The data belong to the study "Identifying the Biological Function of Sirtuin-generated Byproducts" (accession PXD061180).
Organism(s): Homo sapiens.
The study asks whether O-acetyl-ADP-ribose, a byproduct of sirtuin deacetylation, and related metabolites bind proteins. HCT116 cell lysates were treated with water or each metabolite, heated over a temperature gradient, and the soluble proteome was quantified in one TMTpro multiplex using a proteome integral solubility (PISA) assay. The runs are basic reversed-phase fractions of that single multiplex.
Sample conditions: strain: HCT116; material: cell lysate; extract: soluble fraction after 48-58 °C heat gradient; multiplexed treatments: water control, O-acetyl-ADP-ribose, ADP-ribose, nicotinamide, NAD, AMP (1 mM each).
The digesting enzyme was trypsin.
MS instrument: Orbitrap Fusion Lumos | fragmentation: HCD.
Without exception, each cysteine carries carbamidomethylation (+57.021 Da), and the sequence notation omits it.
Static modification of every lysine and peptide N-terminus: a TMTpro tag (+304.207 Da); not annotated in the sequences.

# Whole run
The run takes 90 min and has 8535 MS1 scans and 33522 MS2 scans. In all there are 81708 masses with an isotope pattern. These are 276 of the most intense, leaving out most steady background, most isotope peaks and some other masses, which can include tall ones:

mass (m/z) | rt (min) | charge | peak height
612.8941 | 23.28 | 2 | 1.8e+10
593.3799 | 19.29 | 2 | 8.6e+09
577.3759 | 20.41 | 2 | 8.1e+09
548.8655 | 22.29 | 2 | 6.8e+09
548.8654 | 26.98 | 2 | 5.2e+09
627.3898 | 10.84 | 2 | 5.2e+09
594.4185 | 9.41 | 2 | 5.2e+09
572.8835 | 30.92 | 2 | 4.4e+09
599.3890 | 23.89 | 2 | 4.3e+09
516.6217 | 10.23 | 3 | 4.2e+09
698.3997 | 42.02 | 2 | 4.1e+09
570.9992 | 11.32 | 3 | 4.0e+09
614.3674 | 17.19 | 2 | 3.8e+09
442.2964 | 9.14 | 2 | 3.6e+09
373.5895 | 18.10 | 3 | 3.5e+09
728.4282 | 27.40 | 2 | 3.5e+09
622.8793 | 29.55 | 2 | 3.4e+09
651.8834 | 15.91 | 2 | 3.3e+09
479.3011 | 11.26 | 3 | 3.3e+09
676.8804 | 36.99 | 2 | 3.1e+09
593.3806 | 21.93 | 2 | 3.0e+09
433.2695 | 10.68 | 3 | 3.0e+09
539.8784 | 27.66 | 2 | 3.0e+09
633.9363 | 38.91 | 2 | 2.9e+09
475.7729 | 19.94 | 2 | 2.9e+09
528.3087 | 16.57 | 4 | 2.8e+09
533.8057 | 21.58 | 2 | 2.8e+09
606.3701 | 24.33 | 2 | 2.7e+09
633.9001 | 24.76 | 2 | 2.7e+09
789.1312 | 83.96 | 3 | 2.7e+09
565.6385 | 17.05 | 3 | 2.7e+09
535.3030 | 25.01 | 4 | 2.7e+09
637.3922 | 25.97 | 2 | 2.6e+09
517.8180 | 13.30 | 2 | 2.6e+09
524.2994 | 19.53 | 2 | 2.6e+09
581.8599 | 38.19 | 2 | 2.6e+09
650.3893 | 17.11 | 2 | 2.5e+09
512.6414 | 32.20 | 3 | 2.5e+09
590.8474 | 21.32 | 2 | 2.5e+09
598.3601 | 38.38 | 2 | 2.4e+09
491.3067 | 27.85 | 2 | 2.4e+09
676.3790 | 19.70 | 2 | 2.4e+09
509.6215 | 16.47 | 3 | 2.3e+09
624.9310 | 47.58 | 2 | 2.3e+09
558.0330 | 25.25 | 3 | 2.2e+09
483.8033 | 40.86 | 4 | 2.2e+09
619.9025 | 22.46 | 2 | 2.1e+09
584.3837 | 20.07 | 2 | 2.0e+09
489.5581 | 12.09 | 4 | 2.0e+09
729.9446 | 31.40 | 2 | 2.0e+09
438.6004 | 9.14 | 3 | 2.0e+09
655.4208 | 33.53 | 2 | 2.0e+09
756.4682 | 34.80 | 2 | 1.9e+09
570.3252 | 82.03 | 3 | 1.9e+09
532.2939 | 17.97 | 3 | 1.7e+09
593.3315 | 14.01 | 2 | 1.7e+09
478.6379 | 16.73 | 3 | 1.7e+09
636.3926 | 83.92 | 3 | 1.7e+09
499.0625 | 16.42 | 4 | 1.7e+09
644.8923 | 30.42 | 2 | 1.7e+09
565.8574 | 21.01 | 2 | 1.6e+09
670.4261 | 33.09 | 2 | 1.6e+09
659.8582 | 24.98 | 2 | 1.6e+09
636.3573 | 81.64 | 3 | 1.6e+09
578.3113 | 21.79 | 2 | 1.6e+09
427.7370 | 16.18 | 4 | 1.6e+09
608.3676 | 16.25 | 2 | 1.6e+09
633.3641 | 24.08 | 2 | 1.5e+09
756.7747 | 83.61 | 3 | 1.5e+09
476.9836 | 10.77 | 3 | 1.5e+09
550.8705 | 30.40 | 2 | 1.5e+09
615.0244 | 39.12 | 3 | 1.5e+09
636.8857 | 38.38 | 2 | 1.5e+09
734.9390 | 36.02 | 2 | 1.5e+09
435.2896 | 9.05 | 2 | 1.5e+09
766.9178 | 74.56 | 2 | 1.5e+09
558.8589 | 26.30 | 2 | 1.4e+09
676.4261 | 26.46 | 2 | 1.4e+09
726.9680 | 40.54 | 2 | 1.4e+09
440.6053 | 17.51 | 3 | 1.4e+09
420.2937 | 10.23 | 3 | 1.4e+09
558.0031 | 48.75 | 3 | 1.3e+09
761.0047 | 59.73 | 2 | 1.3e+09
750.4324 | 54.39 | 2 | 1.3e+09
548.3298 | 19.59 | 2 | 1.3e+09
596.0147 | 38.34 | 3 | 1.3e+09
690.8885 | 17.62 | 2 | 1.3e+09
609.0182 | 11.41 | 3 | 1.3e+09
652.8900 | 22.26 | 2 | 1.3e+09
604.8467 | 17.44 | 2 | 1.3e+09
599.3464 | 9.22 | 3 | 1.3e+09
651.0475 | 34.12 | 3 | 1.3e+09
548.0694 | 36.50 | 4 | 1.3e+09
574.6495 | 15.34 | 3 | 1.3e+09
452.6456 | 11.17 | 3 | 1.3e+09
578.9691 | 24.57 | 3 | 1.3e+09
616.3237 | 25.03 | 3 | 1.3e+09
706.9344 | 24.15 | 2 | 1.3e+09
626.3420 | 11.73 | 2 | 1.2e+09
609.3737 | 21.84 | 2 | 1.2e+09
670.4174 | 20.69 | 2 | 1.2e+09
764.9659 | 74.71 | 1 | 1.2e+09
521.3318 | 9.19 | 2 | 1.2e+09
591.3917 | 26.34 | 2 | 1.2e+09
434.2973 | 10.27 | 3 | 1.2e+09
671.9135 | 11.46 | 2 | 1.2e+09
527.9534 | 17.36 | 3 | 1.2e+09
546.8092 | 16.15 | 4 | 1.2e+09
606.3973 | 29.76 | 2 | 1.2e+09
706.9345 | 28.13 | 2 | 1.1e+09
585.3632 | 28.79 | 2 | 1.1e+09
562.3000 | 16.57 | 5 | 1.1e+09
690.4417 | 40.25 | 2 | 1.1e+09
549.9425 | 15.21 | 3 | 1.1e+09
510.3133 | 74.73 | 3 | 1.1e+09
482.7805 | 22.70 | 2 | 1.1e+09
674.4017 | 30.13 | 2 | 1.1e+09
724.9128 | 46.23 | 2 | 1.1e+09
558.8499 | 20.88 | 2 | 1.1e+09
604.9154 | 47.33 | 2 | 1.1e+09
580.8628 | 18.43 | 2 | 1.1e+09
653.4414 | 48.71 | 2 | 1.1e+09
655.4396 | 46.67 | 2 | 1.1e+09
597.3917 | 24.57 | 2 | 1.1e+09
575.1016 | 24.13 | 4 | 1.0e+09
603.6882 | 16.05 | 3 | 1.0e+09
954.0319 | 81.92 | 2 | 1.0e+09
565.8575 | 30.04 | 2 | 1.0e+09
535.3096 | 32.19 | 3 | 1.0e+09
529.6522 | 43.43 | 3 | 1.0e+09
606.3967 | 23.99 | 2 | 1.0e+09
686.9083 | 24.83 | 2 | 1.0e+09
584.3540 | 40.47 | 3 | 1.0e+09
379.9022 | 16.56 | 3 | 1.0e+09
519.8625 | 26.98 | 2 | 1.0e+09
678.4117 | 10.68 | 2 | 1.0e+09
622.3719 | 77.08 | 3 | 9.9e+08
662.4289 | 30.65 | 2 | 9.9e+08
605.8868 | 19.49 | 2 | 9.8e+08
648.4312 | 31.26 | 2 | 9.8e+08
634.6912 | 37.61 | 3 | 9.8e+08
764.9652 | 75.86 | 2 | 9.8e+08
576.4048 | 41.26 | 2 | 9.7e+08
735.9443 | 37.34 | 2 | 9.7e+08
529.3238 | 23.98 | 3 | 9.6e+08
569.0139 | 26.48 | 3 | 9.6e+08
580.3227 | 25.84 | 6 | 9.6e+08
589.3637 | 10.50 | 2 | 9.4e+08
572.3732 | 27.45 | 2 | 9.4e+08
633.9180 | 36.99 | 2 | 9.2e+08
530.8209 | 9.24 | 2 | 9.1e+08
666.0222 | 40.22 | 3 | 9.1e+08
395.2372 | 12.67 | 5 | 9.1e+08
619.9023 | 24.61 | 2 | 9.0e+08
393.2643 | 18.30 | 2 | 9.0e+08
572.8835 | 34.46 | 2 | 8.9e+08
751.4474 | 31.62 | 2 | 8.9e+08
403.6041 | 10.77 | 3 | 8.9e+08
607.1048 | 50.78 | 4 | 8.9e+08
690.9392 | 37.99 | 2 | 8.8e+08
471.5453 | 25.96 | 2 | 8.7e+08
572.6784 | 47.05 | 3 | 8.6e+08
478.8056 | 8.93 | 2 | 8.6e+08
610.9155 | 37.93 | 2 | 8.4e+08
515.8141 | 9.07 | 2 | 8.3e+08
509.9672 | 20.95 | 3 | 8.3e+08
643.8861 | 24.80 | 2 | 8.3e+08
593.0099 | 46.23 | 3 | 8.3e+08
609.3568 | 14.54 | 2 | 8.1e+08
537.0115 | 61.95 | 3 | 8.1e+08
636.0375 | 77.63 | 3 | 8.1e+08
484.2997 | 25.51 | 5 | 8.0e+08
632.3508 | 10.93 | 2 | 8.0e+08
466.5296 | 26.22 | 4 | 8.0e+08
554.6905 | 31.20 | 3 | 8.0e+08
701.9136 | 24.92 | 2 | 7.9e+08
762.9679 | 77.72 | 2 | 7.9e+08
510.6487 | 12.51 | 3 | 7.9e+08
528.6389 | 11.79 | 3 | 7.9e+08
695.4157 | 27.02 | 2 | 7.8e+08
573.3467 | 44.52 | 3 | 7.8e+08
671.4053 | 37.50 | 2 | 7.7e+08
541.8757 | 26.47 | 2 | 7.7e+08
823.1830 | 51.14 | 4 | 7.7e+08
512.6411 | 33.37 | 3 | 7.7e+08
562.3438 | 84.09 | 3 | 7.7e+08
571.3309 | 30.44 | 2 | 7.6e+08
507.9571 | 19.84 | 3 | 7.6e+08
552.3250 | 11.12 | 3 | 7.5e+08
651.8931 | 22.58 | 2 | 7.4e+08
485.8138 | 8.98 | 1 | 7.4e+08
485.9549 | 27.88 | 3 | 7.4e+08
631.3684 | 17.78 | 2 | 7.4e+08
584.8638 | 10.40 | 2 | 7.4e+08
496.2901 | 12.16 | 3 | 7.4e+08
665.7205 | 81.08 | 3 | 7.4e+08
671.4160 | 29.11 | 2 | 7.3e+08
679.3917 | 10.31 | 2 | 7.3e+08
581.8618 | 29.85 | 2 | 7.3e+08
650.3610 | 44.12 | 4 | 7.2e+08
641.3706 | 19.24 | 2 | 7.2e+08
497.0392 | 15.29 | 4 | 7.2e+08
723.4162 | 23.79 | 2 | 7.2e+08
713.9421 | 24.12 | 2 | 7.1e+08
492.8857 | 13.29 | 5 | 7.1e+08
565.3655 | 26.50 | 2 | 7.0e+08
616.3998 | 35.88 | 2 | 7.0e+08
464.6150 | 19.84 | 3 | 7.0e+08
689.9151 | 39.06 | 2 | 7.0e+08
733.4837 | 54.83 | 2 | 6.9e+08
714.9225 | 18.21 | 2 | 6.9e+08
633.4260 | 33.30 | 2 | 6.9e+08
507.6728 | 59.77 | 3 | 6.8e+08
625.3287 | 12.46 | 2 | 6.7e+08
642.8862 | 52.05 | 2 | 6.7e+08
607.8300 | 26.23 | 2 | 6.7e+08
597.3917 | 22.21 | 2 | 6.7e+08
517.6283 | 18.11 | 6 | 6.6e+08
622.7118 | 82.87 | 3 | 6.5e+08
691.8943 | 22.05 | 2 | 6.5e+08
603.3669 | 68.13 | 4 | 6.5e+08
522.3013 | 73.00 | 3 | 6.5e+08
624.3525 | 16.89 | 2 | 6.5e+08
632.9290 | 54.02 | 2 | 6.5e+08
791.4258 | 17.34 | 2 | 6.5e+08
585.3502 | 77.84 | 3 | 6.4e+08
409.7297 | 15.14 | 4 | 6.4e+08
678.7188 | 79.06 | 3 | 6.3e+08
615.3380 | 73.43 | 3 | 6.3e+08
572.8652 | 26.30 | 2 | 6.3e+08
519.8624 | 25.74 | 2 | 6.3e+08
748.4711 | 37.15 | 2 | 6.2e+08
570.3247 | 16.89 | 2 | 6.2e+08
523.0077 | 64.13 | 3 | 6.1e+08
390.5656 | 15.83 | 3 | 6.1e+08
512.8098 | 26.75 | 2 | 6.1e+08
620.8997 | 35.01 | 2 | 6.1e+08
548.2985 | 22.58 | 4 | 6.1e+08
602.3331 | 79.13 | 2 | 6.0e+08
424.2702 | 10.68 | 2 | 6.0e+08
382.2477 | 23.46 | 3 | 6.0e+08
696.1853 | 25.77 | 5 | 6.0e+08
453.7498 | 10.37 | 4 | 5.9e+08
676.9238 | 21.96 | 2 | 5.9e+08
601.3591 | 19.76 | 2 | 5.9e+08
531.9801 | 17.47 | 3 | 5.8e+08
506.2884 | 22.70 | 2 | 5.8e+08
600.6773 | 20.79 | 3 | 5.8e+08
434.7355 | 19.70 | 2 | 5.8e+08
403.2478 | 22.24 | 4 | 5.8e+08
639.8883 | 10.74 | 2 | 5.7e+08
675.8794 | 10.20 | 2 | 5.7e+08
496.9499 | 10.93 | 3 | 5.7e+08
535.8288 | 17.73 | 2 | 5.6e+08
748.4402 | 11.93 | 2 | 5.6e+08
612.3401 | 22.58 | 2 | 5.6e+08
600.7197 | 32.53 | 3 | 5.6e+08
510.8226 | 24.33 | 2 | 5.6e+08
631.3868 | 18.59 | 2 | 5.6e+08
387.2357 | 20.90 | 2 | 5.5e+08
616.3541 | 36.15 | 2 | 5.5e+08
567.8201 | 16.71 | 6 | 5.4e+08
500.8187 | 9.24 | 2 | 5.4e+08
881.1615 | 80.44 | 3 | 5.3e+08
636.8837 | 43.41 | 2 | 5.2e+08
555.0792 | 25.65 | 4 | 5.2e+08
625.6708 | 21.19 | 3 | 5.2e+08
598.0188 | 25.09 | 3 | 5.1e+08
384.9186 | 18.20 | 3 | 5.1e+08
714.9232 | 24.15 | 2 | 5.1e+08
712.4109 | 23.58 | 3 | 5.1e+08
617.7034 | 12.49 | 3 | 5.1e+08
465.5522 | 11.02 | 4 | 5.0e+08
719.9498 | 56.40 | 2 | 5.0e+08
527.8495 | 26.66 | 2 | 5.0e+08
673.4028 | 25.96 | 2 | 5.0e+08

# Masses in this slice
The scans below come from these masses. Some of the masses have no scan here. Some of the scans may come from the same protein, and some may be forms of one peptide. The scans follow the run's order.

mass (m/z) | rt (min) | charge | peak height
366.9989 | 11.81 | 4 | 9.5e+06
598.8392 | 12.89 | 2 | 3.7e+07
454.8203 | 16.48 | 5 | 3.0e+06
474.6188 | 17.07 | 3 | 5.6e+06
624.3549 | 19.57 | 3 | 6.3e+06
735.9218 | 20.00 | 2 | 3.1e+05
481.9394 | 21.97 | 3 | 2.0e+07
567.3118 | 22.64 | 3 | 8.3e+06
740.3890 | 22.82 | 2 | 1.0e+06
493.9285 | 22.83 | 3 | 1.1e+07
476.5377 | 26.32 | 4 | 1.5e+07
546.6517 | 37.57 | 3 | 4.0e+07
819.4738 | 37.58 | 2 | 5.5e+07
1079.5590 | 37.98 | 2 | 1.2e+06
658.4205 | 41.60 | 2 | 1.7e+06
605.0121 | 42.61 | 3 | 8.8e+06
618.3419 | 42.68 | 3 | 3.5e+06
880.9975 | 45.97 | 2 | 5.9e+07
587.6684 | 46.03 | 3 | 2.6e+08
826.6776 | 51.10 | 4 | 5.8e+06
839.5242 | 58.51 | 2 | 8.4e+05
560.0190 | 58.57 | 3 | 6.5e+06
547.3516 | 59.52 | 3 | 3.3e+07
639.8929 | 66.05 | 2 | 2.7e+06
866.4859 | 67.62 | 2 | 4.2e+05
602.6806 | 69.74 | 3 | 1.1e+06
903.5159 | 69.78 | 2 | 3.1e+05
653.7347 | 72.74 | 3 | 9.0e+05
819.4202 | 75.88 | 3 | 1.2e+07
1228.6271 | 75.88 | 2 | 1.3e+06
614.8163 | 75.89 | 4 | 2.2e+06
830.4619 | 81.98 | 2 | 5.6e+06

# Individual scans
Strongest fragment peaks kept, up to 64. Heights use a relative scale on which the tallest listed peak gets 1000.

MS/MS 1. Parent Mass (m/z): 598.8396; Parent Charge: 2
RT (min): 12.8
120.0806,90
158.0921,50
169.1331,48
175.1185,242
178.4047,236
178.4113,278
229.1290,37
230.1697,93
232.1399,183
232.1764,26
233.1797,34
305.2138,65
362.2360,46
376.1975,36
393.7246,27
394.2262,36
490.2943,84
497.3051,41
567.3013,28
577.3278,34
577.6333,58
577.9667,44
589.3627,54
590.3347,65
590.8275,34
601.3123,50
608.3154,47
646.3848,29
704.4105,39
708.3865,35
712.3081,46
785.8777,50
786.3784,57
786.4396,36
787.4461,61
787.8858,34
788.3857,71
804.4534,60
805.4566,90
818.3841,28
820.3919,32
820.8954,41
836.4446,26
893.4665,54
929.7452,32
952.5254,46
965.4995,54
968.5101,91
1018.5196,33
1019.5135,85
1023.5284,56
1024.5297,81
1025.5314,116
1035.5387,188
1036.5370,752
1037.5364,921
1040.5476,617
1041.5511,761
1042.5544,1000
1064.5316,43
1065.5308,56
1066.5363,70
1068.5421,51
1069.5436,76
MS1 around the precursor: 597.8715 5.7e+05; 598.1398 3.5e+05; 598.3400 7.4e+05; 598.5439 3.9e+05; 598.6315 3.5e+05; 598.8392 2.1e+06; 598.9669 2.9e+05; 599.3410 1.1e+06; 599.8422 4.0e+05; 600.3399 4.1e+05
Peak labels:
ion	m/z
y1	175.1185
y6	608.3154
b1	362.2360
b2	490.2943
b3	589.3627
b4	646.3848
b6	804.4534
y1-NH3	158.0921
y2-NH3	229.1290
y3-NH3	376.1975
b6-H2O	786.4396
imm(F)	120.0806
intact tag	305.2138
Ranking:
- GQVGGTFAR	0.90
Source protein: DNA polymerase alpha subunit B (POLA2, Q14181)

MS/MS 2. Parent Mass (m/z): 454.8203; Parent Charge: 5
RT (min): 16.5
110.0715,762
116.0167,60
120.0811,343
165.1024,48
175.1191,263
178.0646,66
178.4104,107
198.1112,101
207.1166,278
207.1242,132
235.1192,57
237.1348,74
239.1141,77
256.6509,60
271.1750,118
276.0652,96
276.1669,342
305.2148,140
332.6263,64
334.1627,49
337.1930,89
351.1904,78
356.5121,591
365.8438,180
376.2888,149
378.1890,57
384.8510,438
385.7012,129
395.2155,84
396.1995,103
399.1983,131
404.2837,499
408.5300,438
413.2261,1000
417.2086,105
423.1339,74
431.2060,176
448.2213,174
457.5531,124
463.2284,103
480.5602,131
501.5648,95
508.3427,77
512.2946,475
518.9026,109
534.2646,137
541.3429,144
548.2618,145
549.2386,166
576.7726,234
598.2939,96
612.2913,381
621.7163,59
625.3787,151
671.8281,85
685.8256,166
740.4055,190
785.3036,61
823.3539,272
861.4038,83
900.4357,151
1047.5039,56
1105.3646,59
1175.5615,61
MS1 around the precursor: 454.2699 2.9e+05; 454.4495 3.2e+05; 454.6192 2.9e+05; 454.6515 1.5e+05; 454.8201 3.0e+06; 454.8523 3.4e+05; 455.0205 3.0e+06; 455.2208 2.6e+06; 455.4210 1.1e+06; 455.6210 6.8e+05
Peak labels:
ion	m/z
y1	175.1191
y2	276.1669
y3	413.2261
y3++	207.1166
y4	512.2946
y4++	256.6509
y5	625.3787
y6	740.4055
y7	900.4357
y8	1047.5039
y10	1175.5615
b1	404.2837
b2	541.3429
b2++	271.1750
b3++	351.1904
b4	861.4038
b4++	431.2060
b6++	548.2618
b6+++	365.8438
b7++	576.7726
b7+++	384.8510
b8++	612.2913
b8+++	408.5300
b9++	685.8256
b9+++	457.5531
b11++	823.3539
b11+++	549.2386
y3-H2O	395.2155
y3-NH3	396.1995
y3-H2O++	198.1112
a1	376.2888
int(PH-CO)	207.1242
int(PH)	235.1192
int(VH)	237.1348
int(HT)	239.1141
int(CD)	276.0652
int(FCD)	423.1339
imm(H)	110.0715
imm(F)	120.0811
intact tag	305.2148
Ranking:
- VHCCPHGAFCDLVHTR	0.99
Source protein: Progranulin (GRN, P28799)

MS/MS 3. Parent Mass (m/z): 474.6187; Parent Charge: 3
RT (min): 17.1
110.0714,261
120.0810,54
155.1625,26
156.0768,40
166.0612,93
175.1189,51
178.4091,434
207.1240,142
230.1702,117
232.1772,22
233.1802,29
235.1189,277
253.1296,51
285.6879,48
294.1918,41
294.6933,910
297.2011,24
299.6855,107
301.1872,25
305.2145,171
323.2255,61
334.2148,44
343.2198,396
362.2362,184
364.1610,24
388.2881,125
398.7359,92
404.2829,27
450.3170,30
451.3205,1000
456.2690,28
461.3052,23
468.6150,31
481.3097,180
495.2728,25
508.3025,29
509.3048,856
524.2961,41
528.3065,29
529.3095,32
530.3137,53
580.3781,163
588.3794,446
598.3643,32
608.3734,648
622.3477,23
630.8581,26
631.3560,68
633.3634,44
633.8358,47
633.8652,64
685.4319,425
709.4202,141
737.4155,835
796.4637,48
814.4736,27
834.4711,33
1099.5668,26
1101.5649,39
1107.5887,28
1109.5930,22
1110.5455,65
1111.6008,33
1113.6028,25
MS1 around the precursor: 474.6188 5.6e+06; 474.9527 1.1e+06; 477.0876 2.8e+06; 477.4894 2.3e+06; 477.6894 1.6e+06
Peak labels:
ion	m/z
y1	451.3205
y2	588.3794
y2++	294.6933
y3	685.4319
y3++	343.2198
y4	814.4736
b1	362.2362
b2	509.3048
b3	608.3734
b4	737.4155
b5	834.4711
y4-H2O	796.4637
y4-H2O++	398.7359
a2	481.3097
a3	580.3781
a4	709.4202
prec-H2O+++	468.6150
int(PH-CO)	207.1240
int(PH)	235.1189
int(EPH)	364.1610
imm(H)	110.0714
imm(F)	120.0810
intact tag	305.2145
Ranking:
- GFVEPHK	0.99
Source protein: Importin-11 (IPO11, Q9UI26)

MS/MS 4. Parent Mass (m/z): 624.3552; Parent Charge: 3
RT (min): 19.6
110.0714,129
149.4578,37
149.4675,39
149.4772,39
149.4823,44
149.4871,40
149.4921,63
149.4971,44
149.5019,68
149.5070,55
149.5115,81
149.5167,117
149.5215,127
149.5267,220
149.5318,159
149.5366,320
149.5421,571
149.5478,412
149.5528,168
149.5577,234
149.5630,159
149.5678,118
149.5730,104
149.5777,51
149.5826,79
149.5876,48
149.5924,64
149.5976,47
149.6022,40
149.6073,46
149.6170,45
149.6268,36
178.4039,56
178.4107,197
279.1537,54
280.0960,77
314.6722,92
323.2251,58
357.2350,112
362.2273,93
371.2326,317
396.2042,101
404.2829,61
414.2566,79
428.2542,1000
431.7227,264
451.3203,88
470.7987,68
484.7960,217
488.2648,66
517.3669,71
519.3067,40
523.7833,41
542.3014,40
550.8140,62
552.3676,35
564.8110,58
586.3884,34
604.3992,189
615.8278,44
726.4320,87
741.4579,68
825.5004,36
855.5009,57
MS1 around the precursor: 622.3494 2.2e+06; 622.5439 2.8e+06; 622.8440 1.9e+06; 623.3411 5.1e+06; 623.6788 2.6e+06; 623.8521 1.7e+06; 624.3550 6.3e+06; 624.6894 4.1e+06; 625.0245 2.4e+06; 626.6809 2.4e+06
Peak labels:
ion	m/z
y1	451.3203
y2	552.3676
y4	726.4320
y5	825.5004
b2++	279.1537
b3++	314.6722
b4++	396.2042
b5++	431.7227
b6++	488.2648
b7++	523.7833
imm(H)	110.0714
Ranking:
- DHAYALAVSSTK	0.90
Source protein: 3-oxoacyl-[acyl-carrier-protein] synthase, mitochondrial (OXSM, Q9NWU1)

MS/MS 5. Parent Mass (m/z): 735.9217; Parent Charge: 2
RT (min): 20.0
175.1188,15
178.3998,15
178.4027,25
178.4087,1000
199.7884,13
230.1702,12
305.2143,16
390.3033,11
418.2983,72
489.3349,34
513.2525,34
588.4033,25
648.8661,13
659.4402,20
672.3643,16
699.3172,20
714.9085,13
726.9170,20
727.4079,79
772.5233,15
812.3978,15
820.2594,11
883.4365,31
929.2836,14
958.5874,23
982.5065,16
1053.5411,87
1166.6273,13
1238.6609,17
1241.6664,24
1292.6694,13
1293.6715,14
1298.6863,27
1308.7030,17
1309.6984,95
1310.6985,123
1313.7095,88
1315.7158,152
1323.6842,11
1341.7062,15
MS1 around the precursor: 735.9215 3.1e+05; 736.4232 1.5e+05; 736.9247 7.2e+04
Peak labels:
ion	m/z
y1	175.1188
y4	513.2525
y6	699.3172
y7	812.3978
y8	883.4365
y9	982.5065
y10	1053.5411
b1	418.2983
b2	489.3349
b3	588.4033
b4	659.4402
b5	772.5233
b7	958.5874
b10++	648.8661
a1	390.3033
prec-H2O++	726.9170
prec-NH3++	727.4079
intact tag	305.2143
Ranking:
- IAVALGENHSR	0.99
Source protein: Importin-13 (IPO13, O94829)

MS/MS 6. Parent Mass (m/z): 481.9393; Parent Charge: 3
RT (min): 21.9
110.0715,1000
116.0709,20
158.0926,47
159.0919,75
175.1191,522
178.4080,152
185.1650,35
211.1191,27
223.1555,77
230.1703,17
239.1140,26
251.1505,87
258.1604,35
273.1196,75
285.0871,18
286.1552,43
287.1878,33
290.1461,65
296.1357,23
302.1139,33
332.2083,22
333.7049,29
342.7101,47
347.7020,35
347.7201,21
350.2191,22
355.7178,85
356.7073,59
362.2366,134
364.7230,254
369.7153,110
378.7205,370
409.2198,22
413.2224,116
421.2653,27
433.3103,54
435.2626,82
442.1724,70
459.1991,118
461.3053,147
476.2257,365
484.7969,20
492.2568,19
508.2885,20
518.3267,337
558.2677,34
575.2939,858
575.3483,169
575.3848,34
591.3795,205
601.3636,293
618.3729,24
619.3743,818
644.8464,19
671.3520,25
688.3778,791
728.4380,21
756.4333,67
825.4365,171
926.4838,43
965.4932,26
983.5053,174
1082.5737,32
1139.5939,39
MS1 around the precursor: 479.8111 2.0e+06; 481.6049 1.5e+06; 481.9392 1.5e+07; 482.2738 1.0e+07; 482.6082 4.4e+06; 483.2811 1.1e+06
Peak labels:
ion	m/z
y1	175.1191
y2	290.1461
y3	476.2257
y4	575.2939
y5	688.3778
y6	825.4365
y6++	413.2224
y7	926.4838
y8	983.5053
y8++	492.2568
y9	1082.5737
b1	362.2366
b2	461.3053
b3	518.3267
b4	619.3743
b5	756.4333
b5++	378.7205
b6++	435.2626
b7++	484.7969
y1-NH3	158.0926
y2-NH3	273.1196
y3-NH3	459.1991
y4-NH3	558.2677
y5-NH3	671.3520
y8-H2O	965.4932
b4-H2O	601.3636
b5-H2O++	369.7153
a2	433.3103
a4	591.3795
a5	728.4380
int(TH-CO)	211.1191
int(HL-CO)	223.1555
int(TH)	239.1140
int(HL)	251.1505
int(VW-CO)	258.1604
int(VW)	286.1552
int(GTH)	296.1357
int(WD)	302.1139
int(HLV)	350.2191
int(GTHL)	409.2198
imm(H)	110.0715
imm(W)	159.0919
Ranking:
- GVGTHLVWDR	0.99
Source protein: 3-oxoacyl-[acyl-carrier-protein] synthase, mitochondrial (OXSM, Q9NWU1)

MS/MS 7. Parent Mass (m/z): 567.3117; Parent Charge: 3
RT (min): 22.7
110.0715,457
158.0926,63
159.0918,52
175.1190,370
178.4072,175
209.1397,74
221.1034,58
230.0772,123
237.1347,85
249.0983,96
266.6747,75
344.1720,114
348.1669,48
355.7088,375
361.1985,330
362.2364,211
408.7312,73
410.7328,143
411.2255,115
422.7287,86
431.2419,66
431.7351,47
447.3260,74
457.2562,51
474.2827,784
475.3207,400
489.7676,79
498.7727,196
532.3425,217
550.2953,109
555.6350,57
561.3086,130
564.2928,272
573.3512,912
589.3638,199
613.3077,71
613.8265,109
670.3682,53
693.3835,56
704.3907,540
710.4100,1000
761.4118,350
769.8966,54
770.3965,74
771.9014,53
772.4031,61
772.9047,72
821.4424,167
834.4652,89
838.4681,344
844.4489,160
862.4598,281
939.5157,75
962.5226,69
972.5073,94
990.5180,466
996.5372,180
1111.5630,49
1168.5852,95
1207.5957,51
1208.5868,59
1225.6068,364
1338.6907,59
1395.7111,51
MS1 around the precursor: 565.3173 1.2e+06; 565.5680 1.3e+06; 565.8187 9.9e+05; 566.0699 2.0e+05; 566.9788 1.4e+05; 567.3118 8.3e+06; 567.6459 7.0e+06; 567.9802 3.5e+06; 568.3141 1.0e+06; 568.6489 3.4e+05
Peak labels:
ion	m/z
y1	175.1190
y2	361.1985
y3	474.2827
y4	573.3512
y5	710.4100
y5++	355.7088
y6	838.4681
y7	939.5157
y8	996.5372
y8++	498.7727
y9	1111.5630
y10	1168.5852
y11	1225.6068
y11++	613.3077
y12	1338.6907
b1	362.2364
b2	475.3207
b3	532.3425
b4	589.3638
b5	704.3907
b6	761.4118
b7	862.4598
b8	990.5180
b9++	564.2928
b10++	613.8265
b11++	670.3682
y1-NH3	158.0926
y2-NH3	344.1720
y3-NH3	457.2562
y5-NH3	693.3835
y6-NH3	821.4424
y6-NH3++	411.2255
y8-H2O++	489.7676
y11-H2O	1207.5957
y11-NH3	1208.5868
b7-H2O	844.4489
b8-H2O	972.5073
a2	447.3260
a7	834.4652
a8	962.5226
prec-H2O+++	561.3086
int(HV-CO)	209.1397
int(GGD)	230.0772
int(HV)	237.1347
imm(H)	110.0715
imm(W)	159.0918
Ranking:
- GIGGDGTQHVLWR	0.99
Source protein: Platelet-activating factor acetylhydrolase IB subunit alpha1 (PAFAH1B3, Q15102)

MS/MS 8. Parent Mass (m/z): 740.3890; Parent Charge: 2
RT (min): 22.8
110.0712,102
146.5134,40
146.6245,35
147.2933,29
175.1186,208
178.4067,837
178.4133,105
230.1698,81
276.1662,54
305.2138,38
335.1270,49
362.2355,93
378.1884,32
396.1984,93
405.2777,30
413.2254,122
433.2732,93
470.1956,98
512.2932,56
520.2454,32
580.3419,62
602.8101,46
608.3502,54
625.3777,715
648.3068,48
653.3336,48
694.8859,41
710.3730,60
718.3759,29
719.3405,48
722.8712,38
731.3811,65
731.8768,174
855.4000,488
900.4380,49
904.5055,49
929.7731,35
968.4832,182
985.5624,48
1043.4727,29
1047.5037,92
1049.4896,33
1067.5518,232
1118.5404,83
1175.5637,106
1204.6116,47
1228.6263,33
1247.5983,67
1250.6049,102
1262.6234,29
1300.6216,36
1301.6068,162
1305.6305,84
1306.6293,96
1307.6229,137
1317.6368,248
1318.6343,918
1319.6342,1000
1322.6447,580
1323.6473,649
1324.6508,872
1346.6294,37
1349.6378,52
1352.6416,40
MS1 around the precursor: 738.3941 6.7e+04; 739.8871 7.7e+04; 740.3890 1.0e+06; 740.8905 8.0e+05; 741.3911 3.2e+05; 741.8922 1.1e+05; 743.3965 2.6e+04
Relative to scan 2, the neutral mass is about 790.30 Da lighter. Recurring here: that scan's y1, y2, y3, y4, y5, y7 and y8.
Peak labels:
ion	m/z
y1	175.1186
y2	276.1662
y3	413.2254
y4	512.2932
y5	625.3777
y7	900.4380
y8	1047.5037
y9	1118.5404
b1	362.2355
b2	433.2732
b3	580.3419
b5	855.4000
b6	968.4832
b7	1067.5518
b8	1204.6116
b8++	602.8101
b9++	653.3336
y3-NH3	396.1984
y5-NH3	608.3502
a2	405.2777
prec-H2O++	731.3811
prec-NH3++	731.8768
imm(H)	110.0712
intact tag	305.2138
Ranking:
- GAFCDLVHTR	0.99
Source protein: Progranulin (GRN, P28799)

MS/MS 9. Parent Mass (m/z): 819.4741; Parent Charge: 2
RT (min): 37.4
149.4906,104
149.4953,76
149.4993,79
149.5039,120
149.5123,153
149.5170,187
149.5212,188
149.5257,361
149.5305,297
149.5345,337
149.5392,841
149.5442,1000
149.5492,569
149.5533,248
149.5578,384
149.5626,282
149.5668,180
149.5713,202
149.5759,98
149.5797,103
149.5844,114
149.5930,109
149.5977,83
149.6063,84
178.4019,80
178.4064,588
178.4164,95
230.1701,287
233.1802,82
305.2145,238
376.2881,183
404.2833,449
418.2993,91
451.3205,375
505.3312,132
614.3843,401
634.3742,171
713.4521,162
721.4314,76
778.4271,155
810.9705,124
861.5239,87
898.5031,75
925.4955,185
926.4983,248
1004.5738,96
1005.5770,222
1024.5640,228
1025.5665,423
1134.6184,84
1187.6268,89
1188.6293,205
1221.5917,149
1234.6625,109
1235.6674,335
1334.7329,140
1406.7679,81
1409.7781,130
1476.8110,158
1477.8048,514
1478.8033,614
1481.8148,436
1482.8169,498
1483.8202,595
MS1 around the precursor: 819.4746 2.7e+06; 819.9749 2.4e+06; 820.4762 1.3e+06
Peak labels:
ion	m/z
y1	451.3205
y2	614.3843
y3	713.4521
y6	1004.5738
y8	1234.6625
b1	404.2833
b2	505.3312
b3	634.3742
b5	778.4271
b6	925.4955
b7	1024.5640
b8	1187.6268
a1	376.2881
intact tag	305.2145
Ranking:
- VTEGSFVYK	0.99
Source protein: Rab GDP dissociation inhibitor beta (GDI2, P50395)

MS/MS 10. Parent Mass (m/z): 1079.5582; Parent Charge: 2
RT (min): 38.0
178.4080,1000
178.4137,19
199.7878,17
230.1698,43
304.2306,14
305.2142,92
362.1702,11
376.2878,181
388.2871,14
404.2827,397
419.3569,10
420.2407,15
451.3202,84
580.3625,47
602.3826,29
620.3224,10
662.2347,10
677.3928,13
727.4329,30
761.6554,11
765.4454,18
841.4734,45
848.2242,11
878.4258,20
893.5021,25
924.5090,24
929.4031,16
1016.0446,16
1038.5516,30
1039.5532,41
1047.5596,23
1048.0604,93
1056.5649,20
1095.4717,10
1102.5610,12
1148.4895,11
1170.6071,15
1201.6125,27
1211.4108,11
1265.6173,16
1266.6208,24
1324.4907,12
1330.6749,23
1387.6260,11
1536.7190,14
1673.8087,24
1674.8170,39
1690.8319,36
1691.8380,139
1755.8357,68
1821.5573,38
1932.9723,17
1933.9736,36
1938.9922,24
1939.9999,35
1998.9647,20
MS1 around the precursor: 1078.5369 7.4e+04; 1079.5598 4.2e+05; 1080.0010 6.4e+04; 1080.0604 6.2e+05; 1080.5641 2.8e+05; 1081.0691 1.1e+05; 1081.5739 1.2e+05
Peak labels:
ion	m/z
y1	451.3202
y2	580.3625
y3	727.4329
y4	841.4734
y6	1102.5610
y7	1265.6173
b1	404.2827
b3	602.3826
b4	765.4454
b5	893.5021
b6	1056.5649
b7	1170.6071
y5-CH4SO	924.5090
y7-CH4SO	1201.6125
y11-CH4SO	1690.8319
b6-H2O	1038.5516
a1	376.2878
prec-CH4SO++	1047.5596
int(PTY)	362.1702
intact tag	305.2142
y7 isotope	1266.6208
Ranking:
- VPTYQYNM[+15.9949]NFEK	0.99
Source protein: Caspase-7 (CASP7, P55210)

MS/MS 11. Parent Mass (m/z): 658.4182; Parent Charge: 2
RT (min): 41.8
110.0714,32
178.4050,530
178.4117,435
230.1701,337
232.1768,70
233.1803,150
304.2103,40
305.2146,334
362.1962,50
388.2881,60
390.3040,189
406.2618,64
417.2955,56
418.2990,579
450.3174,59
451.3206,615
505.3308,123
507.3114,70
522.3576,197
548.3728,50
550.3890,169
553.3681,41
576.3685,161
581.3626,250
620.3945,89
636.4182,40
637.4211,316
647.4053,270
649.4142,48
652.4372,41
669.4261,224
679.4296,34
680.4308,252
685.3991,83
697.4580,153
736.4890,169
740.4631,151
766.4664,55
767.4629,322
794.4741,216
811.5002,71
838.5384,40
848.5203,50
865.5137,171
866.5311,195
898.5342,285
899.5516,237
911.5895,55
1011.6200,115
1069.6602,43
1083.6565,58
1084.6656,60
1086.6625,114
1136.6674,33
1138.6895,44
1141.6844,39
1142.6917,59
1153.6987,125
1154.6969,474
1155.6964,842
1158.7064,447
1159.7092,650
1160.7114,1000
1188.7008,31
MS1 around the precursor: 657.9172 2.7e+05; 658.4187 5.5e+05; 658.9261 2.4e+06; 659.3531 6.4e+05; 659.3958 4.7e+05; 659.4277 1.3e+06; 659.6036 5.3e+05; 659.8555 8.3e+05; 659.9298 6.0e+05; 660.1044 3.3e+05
Peak labels:
ion	m/z
y1	451.3206
y2	522.3576
y3	669.4261
y4	740.4631
y5	811.5002
y6	898.5342
b1	418.2990
b2	505.3308
b3	576.3685
b4	647.4053
b5	794.4741
b6	865.5137
a1	390.3040
a3	548.3728
prec-H2O++	649.4142
intact tag	305.2146
Ranking:
- LSAAFAK	0.99
Source protein: CDK5 regulatory subunit-associated protein 2 (CDK5RAP2, Q96SN8)

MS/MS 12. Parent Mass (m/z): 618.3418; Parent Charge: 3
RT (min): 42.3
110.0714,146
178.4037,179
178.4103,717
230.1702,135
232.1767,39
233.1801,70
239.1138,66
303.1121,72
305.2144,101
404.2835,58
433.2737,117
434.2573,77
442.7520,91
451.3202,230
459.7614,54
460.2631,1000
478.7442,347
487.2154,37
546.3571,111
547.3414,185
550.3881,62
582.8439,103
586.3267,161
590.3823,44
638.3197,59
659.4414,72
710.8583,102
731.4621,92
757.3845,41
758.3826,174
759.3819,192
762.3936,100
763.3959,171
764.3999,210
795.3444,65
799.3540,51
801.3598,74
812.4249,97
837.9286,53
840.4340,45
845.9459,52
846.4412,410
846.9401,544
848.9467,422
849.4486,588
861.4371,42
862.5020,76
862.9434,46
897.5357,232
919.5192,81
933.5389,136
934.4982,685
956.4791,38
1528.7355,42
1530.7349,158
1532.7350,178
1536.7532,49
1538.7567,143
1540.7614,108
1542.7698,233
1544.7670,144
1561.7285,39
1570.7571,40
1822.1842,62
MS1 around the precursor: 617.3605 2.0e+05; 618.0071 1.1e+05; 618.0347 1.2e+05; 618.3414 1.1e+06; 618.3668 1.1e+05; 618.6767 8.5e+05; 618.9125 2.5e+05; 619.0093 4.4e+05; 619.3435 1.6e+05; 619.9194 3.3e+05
Peak labels:
ion	m/z
y1	451.3202
y2	550.3881
y5	897.5357
b1	433.2737
b2	546.3571
b3	659.4414
b5	956.4791
intact tag	305.2144
Ranking:
- QLICDPSYVK with a sodium ion in place of a proton (+21.982 Da) (unlocalised)	0.40
- anything else	0.60
Source protein: Rab GDP dissociation inhibitor beta (GDI2, P50395), if the peptide is right

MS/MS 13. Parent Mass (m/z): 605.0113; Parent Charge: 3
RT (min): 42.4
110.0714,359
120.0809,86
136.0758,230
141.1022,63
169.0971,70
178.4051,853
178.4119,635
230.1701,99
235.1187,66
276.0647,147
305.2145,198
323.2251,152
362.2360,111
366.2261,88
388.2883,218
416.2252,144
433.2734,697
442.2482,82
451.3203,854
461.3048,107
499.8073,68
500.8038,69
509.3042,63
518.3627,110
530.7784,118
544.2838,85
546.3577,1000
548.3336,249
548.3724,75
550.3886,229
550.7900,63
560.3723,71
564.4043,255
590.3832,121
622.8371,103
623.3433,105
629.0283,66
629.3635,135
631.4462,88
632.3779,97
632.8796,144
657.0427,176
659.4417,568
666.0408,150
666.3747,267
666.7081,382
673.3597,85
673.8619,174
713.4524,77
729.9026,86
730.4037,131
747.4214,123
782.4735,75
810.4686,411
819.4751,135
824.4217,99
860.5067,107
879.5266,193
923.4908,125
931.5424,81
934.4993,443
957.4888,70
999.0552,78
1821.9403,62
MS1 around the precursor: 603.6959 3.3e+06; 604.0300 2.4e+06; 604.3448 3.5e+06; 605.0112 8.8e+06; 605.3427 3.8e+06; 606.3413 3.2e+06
Peak labels:
ion	m/z
y1	451.3203
y2	550.3886
y3	713.4524
y4	782.4735
y5	879.5266
b1	433.2734
b2	546.3577
b3	659.4417
b4	819.4751
b5	934.4993
a2	518.3627
a3	631.4462
imm(Y)	136.0758
intact tag	305.2145
Ranking:
- QLICDPS[-18.0106]YVK	0.90
Source protein: Rab GDP dissociation inhibitor beta (GDI2, P50395)

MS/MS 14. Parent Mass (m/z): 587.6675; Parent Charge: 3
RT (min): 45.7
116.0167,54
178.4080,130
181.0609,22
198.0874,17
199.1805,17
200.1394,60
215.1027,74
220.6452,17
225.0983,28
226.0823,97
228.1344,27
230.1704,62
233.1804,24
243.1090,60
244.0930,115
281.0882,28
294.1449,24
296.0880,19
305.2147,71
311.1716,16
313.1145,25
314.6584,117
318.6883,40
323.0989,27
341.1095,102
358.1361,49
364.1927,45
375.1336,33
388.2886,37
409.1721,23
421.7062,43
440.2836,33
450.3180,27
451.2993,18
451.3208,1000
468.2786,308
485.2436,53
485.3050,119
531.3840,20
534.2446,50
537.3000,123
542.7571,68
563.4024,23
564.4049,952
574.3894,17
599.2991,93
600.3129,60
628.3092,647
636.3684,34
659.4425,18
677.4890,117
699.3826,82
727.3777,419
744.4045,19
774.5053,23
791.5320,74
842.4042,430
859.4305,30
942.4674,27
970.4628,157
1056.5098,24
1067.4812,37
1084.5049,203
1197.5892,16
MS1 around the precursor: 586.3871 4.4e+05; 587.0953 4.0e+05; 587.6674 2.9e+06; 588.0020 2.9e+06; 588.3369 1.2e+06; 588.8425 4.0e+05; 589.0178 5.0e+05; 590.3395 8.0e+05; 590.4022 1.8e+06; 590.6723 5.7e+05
Peak labels:
ion	m/z
y1	451.3208
y2	564.4049
y3	677.4890
y4	791.5320
b1	468.2786
b2	628.3092
b3	727.3777
b4	842.4042
b5	970.4628
b6	1084.5049
b7	1197.5892
y4-NH3	774.5053
b6-NH3	1067.4812
a1	440.2836
a2	600.3129
a3	699.3826
a5	942.4674
a6	1056.5098
int(NL-CO)	200.1394
int(VD)	215.1027
int(NL)	228.1344
int(QN)	243.1090
int(DQ)	244.0930
int(DQN)	358.1361
int(CVD)	375.1336
intact tag	305.2147
Ranking:
- YCVDQNLLK	0.99
Source protein: Thimet oligopeptidase (THOP1, P52888)

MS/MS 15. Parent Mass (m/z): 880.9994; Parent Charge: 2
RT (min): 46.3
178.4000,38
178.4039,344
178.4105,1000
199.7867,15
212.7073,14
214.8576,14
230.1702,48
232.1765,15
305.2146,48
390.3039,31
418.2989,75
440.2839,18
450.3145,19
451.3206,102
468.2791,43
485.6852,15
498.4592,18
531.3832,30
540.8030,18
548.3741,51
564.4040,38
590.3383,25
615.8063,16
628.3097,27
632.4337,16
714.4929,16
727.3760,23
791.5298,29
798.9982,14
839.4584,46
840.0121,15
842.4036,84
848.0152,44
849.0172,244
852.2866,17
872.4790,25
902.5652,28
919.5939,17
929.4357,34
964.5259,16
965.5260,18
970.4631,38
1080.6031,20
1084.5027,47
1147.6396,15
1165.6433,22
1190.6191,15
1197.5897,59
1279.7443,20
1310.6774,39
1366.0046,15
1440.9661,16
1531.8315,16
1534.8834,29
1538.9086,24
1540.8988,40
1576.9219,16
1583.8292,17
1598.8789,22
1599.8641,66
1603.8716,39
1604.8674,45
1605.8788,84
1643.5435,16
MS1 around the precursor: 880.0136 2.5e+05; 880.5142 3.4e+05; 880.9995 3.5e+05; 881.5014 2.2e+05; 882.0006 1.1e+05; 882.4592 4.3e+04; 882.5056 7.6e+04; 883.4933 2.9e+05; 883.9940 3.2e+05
The same neutral mass as scan 14, in a different charge state. The peaks in common include scan 14's b3, b4, b5, b6, b7, y1, y2 and y4.
Peak labels:
ion	m/z
y1	451.3206
y2	564.4040
y4	791.5298
y5	919.5939
b1	468.2791
b2	628.3097
b3	727.3760
b4	842.4036
b5	970.4631
b6	1084.5027
b7	1197.5897
b8	1310.6774
y5-NH3	902.5652
a1	440.2839
prec-NH3++	872.4790
intact tag	305.2146
Ranking:
- YCVDQNLLK	0.99
Source protein: Thimet oligopeptidase (THOP1, P52888)

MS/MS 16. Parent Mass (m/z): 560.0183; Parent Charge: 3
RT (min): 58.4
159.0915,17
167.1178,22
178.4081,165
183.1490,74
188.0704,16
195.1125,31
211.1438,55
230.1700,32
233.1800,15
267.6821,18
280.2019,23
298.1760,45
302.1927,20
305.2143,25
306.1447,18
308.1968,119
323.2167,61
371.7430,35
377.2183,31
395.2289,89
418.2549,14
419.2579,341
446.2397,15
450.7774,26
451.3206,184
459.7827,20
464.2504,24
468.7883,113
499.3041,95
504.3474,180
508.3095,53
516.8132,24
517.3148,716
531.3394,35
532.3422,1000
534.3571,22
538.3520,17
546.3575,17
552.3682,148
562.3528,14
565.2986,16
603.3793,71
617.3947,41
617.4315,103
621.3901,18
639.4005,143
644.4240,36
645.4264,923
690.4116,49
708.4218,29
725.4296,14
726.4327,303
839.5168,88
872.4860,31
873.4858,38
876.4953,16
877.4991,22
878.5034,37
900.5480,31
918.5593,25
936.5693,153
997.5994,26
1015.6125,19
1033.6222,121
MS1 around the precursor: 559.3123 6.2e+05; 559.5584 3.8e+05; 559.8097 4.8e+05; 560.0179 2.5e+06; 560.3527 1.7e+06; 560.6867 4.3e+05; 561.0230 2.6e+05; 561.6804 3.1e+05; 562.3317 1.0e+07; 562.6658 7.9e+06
Peak labels:
ion	m/z
y1	451.3206
y2	552.3682
y3	639.4005
y4	726.4327
y6	936.5693
y6++	468.7883
y7	1033.6222
y7++	517.3148
b1	419.2579
b2	532.3422
b3	645.4264
y2-H2O	534.3571
y2-H2O++	267.6821
y3-H2O	621.3901
y4-H2O	708.4218
y6-H2O	918.5593
y6-H2O++	459.7827
y7-H2O	1015.6125
y7-H2O++	508.3095
a2	504.3474
a3	617.4315
int(PP-CO)	167.1178
int(IP-CO)	183.1490
int(PP)	195.1125
int(IP)	211.1438
int(PLS)	298.1760
int(IPP)	308.1968
int(PPLS)	395.2289
intact tag	305.2143
Ranking:
- NIIPPLSSTK	0.99
Source protein: ATP-dependent (S)-NAD(P)H-hydrate dehydratase (NAXD, Q8IW45)

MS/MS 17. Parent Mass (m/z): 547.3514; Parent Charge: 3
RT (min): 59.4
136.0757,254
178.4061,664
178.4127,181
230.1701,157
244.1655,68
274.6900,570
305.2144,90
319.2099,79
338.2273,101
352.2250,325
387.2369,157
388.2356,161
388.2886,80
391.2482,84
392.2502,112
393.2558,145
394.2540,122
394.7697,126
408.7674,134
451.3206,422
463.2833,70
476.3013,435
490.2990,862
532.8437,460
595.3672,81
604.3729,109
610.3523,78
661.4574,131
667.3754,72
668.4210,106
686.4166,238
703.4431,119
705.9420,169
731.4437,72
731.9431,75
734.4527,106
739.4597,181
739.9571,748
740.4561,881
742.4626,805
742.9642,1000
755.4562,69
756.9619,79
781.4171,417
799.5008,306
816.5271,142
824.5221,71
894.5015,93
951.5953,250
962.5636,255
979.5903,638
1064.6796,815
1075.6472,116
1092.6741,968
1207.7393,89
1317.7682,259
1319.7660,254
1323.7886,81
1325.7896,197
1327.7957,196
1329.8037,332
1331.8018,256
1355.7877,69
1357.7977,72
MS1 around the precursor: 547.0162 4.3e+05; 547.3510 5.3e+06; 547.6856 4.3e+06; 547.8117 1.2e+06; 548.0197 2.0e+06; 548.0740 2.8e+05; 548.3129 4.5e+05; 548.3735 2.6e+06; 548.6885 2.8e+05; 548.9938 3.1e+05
Peak labels:
ion	m/z
y1	451.3206
y2++	274.6900
y3	661.4574
y4	824.5221
b4	816.5271
b4++	408.7674
b5	979.5903
b5++	490.2990
b6	1092.6741
b7++	595.3672
b4-NH3	799.5008
b5-NH3	962.5636
b6-NH3	1075.6472
a5	951.5953
a6	1064.6796
imm(Y)	136.0757
intact tag	305.2144
Ranking:
- LLERYIPK	0.95
Source protein: Ankyrin repeat domain-containing protein 31 (ANKRD31, Q8N7Z5)

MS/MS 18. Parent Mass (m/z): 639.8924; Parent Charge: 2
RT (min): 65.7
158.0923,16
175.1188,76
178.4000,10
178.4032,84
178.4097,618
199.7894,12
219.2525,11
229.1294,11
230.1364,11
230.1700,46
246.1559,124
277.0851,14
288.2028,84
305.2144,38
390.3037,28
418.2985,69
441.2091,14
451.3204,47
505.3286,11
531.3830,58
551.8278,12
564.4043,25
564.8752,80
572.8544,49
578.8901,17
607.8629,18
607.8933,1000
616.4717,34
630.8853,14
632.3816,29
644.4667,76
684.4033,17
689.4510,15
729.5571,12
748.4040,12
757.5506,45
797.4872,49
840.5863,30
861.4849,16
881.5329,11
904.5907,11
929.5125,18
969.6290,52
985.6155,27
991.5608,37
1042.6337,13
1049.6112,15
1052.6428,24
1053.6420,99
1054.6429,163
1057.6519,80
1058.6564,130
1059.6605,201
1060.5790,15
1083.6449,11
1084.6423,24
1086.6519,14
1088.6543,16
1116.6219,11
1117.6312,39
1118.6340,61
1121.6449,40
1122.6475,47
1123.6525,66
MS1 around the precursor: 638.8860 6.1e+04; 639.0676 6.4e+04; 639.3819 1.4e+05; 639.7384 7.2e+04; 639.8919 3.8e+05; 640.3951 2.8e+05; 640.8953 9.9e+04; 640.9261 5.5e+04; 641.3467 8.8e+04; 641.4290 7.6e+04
Peak labels:
ion	m/z
y1	175.1188
y2	246.1559
y6	748.4040
y7	861.4849
b1	418.2985
b2	531.3830
b3	644.4667
b4	757.5506
b5	904.5907
y1-NH3	158.0923
y2-NH3	229.1294
y6-CH4SO	684.4033
y7-CH4SO	797.4872
b5-CH4SO	840.5863
b6-CH4SO	969.6290
b7-H2O	1086.6519
a1	390.3037
a3	616.4717
a4	729.5571
prec-CH4SO++	607.8933
prec-H2O++	630.8853
intact tag	305.2144
Ranking:
- LLILM[+15.9949]EAR	0.90
Source protein: Isoleucine--tRNA ligase, cytoplasmic (IARS1, P41252)

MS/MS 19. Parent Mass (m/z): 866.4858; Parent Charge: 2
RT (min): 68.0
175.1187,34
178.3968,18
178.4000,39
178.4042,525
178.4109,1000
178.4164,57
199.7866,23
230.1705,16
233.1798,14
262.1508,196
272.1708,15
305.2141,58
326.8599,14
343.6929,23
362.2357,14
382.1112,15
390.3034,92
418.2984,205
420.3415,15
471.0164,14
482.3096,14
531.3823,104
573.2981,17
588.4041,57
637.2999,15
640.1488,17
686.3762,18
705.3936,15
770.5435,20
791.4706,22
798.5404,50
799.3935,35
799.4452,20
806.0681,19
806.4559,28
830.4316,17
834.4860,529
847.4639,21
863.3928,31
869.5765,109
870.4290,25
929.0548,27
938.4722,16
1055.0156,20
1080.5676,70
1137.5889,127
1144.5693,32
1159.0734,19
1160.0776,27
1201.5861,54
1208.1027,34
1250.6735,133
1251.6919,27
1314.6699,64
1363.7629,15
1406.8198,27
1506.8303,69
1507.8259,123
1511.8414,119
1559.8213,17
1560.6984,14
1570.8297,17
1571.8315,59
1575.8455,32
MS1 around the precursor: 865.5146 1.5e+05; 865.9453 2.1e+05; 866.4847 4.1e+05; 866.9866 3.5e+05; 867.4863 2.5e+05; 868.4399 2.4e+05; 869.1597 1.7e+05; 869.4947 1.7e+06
Peak labels:
ion	m/z
y1	175.1187
y2	262.1508
y5	637.2999
y7	863.3928
y10	1144.5693
y11	1201.5861
y12	1314.6699
b1	418.2984
b2	531.3823
b3	588.4041
b5	798.5404
b6	869.5765
y5-CH4SO	573.2981
y7-CH4SO	799.3935
y8-CH4SO	870.4290
y10-CH4SO	1080.5676
y11-CH4SO	1137.5889
y12-CH4SO	1250.6735
b11-CH4SO	1406.8198
a1	390.3034
a5	770.5435
prec-CH4SO++	834.4860
intact tag	305.2141
Ranking:
- ILGPLAPEM[+15.9949]IDSR	0.99
Source protein: CDK5 regulatory subunit-associated protein 2 (CDK5RAP2, Q96SN8)

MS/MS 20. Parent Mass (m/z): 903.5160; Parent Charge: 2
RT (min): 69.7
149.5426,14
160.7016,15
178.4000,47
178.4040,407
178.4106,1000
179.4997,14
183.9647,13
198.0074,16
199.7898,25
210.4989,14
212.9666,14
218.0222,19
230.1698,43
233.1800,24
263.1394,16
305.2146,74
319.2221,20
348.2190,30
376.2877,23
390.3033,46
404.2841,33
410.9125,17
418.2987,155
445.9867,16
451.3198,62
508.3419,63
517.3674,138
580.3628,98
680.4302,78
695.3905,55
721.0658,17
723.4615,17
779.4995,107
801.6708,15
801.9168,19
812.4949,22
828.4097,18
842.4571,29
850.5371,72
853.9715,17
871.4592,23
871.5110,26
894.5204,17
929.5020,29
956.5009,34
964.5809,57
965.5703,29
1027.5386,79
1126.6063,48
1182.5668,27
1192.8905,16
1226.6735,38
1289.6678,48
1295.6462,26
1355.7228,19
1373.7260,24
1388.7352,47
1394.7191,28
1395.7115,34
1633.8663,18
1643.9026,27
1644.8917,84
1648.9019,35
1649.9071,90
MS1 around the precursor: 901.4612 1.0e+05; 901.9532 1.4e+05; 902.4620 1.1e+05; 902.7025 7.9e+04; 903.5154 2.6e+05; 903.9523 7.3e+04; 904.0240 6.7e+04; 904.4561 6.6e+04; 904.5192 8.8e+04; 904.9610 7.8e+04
Peak labels:
ion	m/z
y1	451.3198
y2	580.3628
y3	695.3905
y4	842.4571
y5	956.5009
y6	1027.5386
y7	1126.6063
y8	1289.6678
y9	1388.7352
b1	418.2987
b2	517.3674
b3	680.4302
b4	779.4995
b5	850.5371
b6	964.5809
b8	1226.6735
b9	1355.7228
a1	390.3033
prec-H2O++	894.5204
intact tag	305.2146
Ranking:
- LVYVANFDEK	0.99
Source protein: Rab GDP dissociation inhibitor beta (GDI2, P50395)

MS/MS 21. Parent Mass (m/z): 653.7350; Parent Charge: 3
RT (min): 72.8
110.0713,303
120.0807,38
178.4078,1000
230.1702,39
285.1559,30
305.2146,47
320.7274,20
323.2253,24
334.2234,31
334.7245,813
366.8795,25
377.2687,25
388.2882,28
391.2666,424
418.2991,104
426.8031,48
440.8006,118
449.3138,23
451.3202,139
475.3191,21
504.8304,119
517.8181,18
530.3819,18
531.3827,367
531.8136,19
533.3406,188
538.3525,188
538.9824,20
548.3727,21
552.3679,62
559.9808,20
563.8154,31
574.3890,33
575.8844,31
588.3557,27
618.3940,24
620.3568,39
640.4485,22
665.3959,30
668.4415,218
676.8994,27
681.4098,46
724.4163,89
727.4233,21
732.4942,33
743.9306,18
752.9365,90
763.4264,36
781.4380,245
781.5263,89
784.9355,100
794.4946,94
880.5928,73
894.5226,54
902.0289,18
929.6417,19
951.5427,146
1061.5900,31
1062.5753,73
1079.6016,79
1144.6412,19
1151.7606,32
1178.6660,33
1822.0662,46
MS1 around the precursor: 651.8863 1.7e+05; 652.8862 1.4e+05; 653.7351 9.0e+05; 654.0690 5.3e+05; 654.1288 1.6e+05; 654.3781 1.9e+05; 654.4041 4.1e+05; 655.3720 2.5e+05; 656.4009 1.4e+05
Peak labels:
ion	m/z
y1	451.3202
y2	538.3525
y4	724.4163
y5	781.4380
y6	894.5226
y7	951.5427
y8	1079.6016
y9	1178.6660
b1	418.2991
b2	531.3827
b3	668.4415
b3++	334.7245
b4	781.5263
b4++	391.2666
b5	880.5928
b5++	440.8006
b6++	504.8304
b7++	533.3406
b9++	618.3940
y5-H2O	763.4264
y8-H2O	1061.5900
y8-NH3	1062.5753
a3	640.4485
int(VQG)	285.1559
imm(H)	110.0713
intact tag	305.2146
Ranking:
- LIHLVQGLGADSK	0.99
Source protein: Importin-11 (IPO11, Q9UI26)

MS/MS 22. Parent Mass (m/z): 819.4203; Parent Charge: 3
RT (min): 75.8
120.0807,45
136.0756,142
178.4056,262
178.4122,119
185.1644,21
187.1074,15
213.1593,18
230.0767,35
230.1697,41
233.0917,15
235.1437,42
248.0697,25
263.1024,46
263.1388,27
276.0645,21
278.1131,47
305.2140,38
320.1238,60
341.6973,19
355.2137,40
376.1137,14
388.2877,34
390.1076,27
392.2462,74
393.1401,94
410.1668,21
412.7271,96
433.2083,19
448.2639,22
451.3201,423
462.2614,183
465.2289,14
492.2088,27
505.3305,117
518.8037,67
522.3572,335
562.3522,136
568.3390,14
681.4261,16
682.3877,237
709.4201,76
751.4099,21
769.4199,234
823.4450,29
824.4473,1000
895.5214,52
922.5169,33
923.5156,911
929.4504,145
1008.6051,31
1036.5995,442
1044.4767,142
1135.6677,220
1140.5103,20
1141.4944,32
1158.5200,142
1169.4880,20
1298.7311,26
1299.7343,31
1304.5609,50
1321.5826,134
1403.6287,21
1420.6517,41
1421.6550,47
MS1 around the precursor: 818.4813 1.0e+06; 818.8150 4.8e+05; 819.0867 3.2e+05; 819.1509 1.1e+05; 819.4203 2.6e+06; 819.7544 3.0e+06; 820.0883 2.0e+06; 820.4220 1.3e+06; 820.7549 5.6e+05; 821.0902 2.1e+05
Peak labels:
ion	m/z
y1	451.3201
y2	522.3572
y3	682.3877
y3++	341.6973
y4	769.4199
y5	929.4504
y5++	465.2289
y6	1044.4767
y7	1158.5200
y8	1321.5826
y9	1420.6517
b1	392.2462
b2	505.3305
b3	562.3522
b4	709.4201
b5	824.4473
b6	923.5156
b7	1036.5995
b8	1135.6677
b9	1298.7311
y4-H2O	751.4099
y7-H2O	1140.5103
y7-NH3	1141.4944
y8-NH3	1304.5609
y9-NH3	1403.6287
a4	681.4261
a6	895.5214
a7	1008.6051
int(VI-CO)	185.1644
int(VI)	213.1593
int(ND)	230.0767
int(VY-CO)	235.1437
int(CS)	248.0697
int(FD)	263.1024
int(VY)	263.1388
int(DC)	276.0645
int(YN)	278.1131
int(GFD)	320.1238
int(NDC)	390.1076
int(YND)	393.1401
int(LGFD)	433.2083
int(VYND)	492.2088
imm(F)	120.0807
imm(Y)	136.0756
intact tag	305.2140
b9 isotope	1299.7343
y9 isotope	1421.6550
Ranking:
- SLGFDVIVYNDCSCAK	0.99
Source protein: Caspase-7 (CASP7, P55210)

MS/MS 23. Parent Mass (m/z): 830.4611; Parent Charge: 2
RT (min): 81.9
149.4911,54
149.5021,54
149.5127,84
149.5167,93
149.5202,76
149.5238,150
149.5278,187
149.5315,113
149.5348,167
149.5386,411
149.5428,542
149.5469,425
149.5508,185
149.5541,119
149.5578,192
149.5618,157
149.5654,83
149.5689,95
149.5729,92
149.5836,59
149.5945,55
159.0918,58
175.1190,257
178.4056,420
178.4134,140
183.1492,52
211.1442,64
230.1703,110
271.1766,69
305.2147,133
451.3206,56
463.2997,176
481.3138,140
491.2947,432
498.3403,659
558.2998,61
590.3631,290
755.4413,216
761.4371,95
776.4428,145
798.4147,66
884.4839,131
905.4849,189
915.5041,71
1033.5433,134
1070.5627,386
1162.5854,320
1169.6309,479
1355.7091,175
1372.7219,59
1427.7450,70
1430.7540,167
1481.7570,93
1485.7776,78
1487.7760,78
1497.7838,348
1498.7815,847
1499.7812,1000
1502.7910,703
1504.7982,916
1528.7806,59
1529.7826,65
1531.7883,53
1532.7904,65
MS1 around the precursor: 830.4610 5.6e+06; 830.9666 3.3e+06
Peak labels:
ion	m/z
y1	175.1190
y4	498.3403
y6	755.4413
y7	884.4839
y8	1070.5627
y9	1169.6309
b1	491.2947
b2	590.3631
b3	776.4428
b4	905.4849
b5	1033.5433
b6	1162.5854
b8	1372.7219
y2-NH3	271.1766
y4-NH3	481.3138
a1	463.2997
imm(W)	159.0918
intact tag	305.2147
Ranking:
- WVWEQEPLLR	0.99
Source protein: Thimet oligopeptidase (THOP1, P52888)

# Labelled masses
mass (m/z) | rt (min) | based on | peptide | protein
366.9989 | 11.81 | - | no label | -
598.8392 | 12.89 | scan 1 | GQVGGTFAR | POLA2
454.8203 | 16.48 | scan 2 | VHCCPHGAFCDLVHTR | GRN
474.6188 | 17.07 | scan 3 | GFVEPHK | IPO11
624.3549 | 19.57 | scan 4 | DHAYALAVSSTK | OXSM
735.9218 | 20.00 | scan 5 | IAVALGENHSR | IPO13
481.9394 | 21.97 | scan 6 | GVGTHLVWDR | OXSM
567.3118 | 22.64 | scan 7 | GIGGDGTQHVLWR | PAFAH1B3
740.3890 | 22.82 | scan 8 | GAFCDLVHTR | GRN
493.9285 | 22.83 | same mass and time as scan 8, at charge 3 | GAFCDLVHTR | GRN
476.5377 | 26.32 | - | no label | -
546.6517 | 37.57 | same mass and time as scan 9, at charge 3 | VTEGSFVYK | GDI2
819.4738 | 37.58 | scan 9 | VTEGSFVYK | GDI2
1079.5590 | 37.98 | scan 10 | VPTYQYNM[+15.9949]NFEK | CASP7
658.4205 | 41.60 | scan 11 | LSAAFAK | CDK5RAP2
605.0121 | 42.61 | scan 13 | QLICDPS[-18.0106]YVK | GDI2
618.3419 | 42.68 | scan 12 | QLICDPSYVK with a sodium ion in place of a proton (+21.982 Da) (unlocalised) (only a guess) | GDI2, if the peptide is right
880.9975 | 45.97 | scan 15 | YCVDQNLLK | THOP1
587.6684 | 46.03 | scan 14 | YCVDQNLLK | THOP1
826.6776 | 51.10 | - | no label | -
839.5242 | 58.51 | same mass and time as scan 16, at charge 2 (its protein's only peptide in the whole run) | NIIPPLSSTK | NAXD (rests on one peptide)
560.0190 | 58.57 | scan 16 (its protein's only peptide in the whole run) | NIIPPLSSTK | NAXD (rests on one peptide)
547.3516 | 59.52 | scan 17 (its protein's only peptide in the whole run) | LLERYIPK | ANKRD31 (rests on one peptide)
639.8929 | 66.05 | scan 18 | LLILM[+15.9949]EAR | IARS1
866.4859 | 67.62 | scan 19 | ILGPLAPEM[+15.9949]IDSR | CDK5RAP2
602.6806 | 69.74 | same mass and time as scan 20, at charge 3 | LVYVANFDEK | GDI2
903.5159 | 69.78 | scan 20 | LVYVANFDEK | GDI2
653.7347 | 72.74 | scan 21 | LIHLVQGLGADSK | IPO11
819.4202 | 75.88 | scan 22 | SLGFDVIVYNDCSCAK | CASP7
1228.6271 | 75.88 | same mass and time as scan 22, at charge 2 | SLGFDVIVYNDCSCAK | CASP7
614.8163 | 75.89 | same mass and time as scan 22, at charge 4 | SLGFDVIVYNDCSCAK | CASP7
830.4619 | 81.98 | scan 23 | WVWEQEPLLR | THOP1

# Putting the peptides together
- Scans 2 and 8: 2 peptides of Progranulin (GRN, P28799). These scans cover residues 162-177 of its 593 residues.
- Scans 3 and 21: 2 peptides of Importin-11 (IPO11, Q9UI26). These scans cover residues 225-231 and 627-639 of its 975 residues.
- Scans 4 and 6: 2 peptides of 3-oxoacyl-[acyl-carrier-protein] synthase, mitochondrial (OXSM, Q9NWU1). These scans cover residues 56-65 and 369-380 of its 459 residues.
- Scans 9, 13 and 20: 3 peptides of Rab GDP dissociation inhibitor beta (GDI2, P50395). These scans cover residues 104-112, 144-153 and 279-288 of its 445 residues. Scan 12 may belong here too.
- Scans 10 and 22: 2 peptides of Caspase-7 (CASP7, P55210). These scans cover residues 55-66 and 103-118 of its 303 residues.
- Scans 11 and 19: 2 peptides of CDK5 regulatory subunit-associated protein 2 (CDK5RAP2, Q96SN8). These scans cover residues 344-350 and 1185-1197 of its 1893 residues.
- Scans 14, 15 and 23: 2 peptides of Thimet oligopeptidase (THOP1, P52888). These scans cover residues 349-357 and 511-520 of its 689 residues.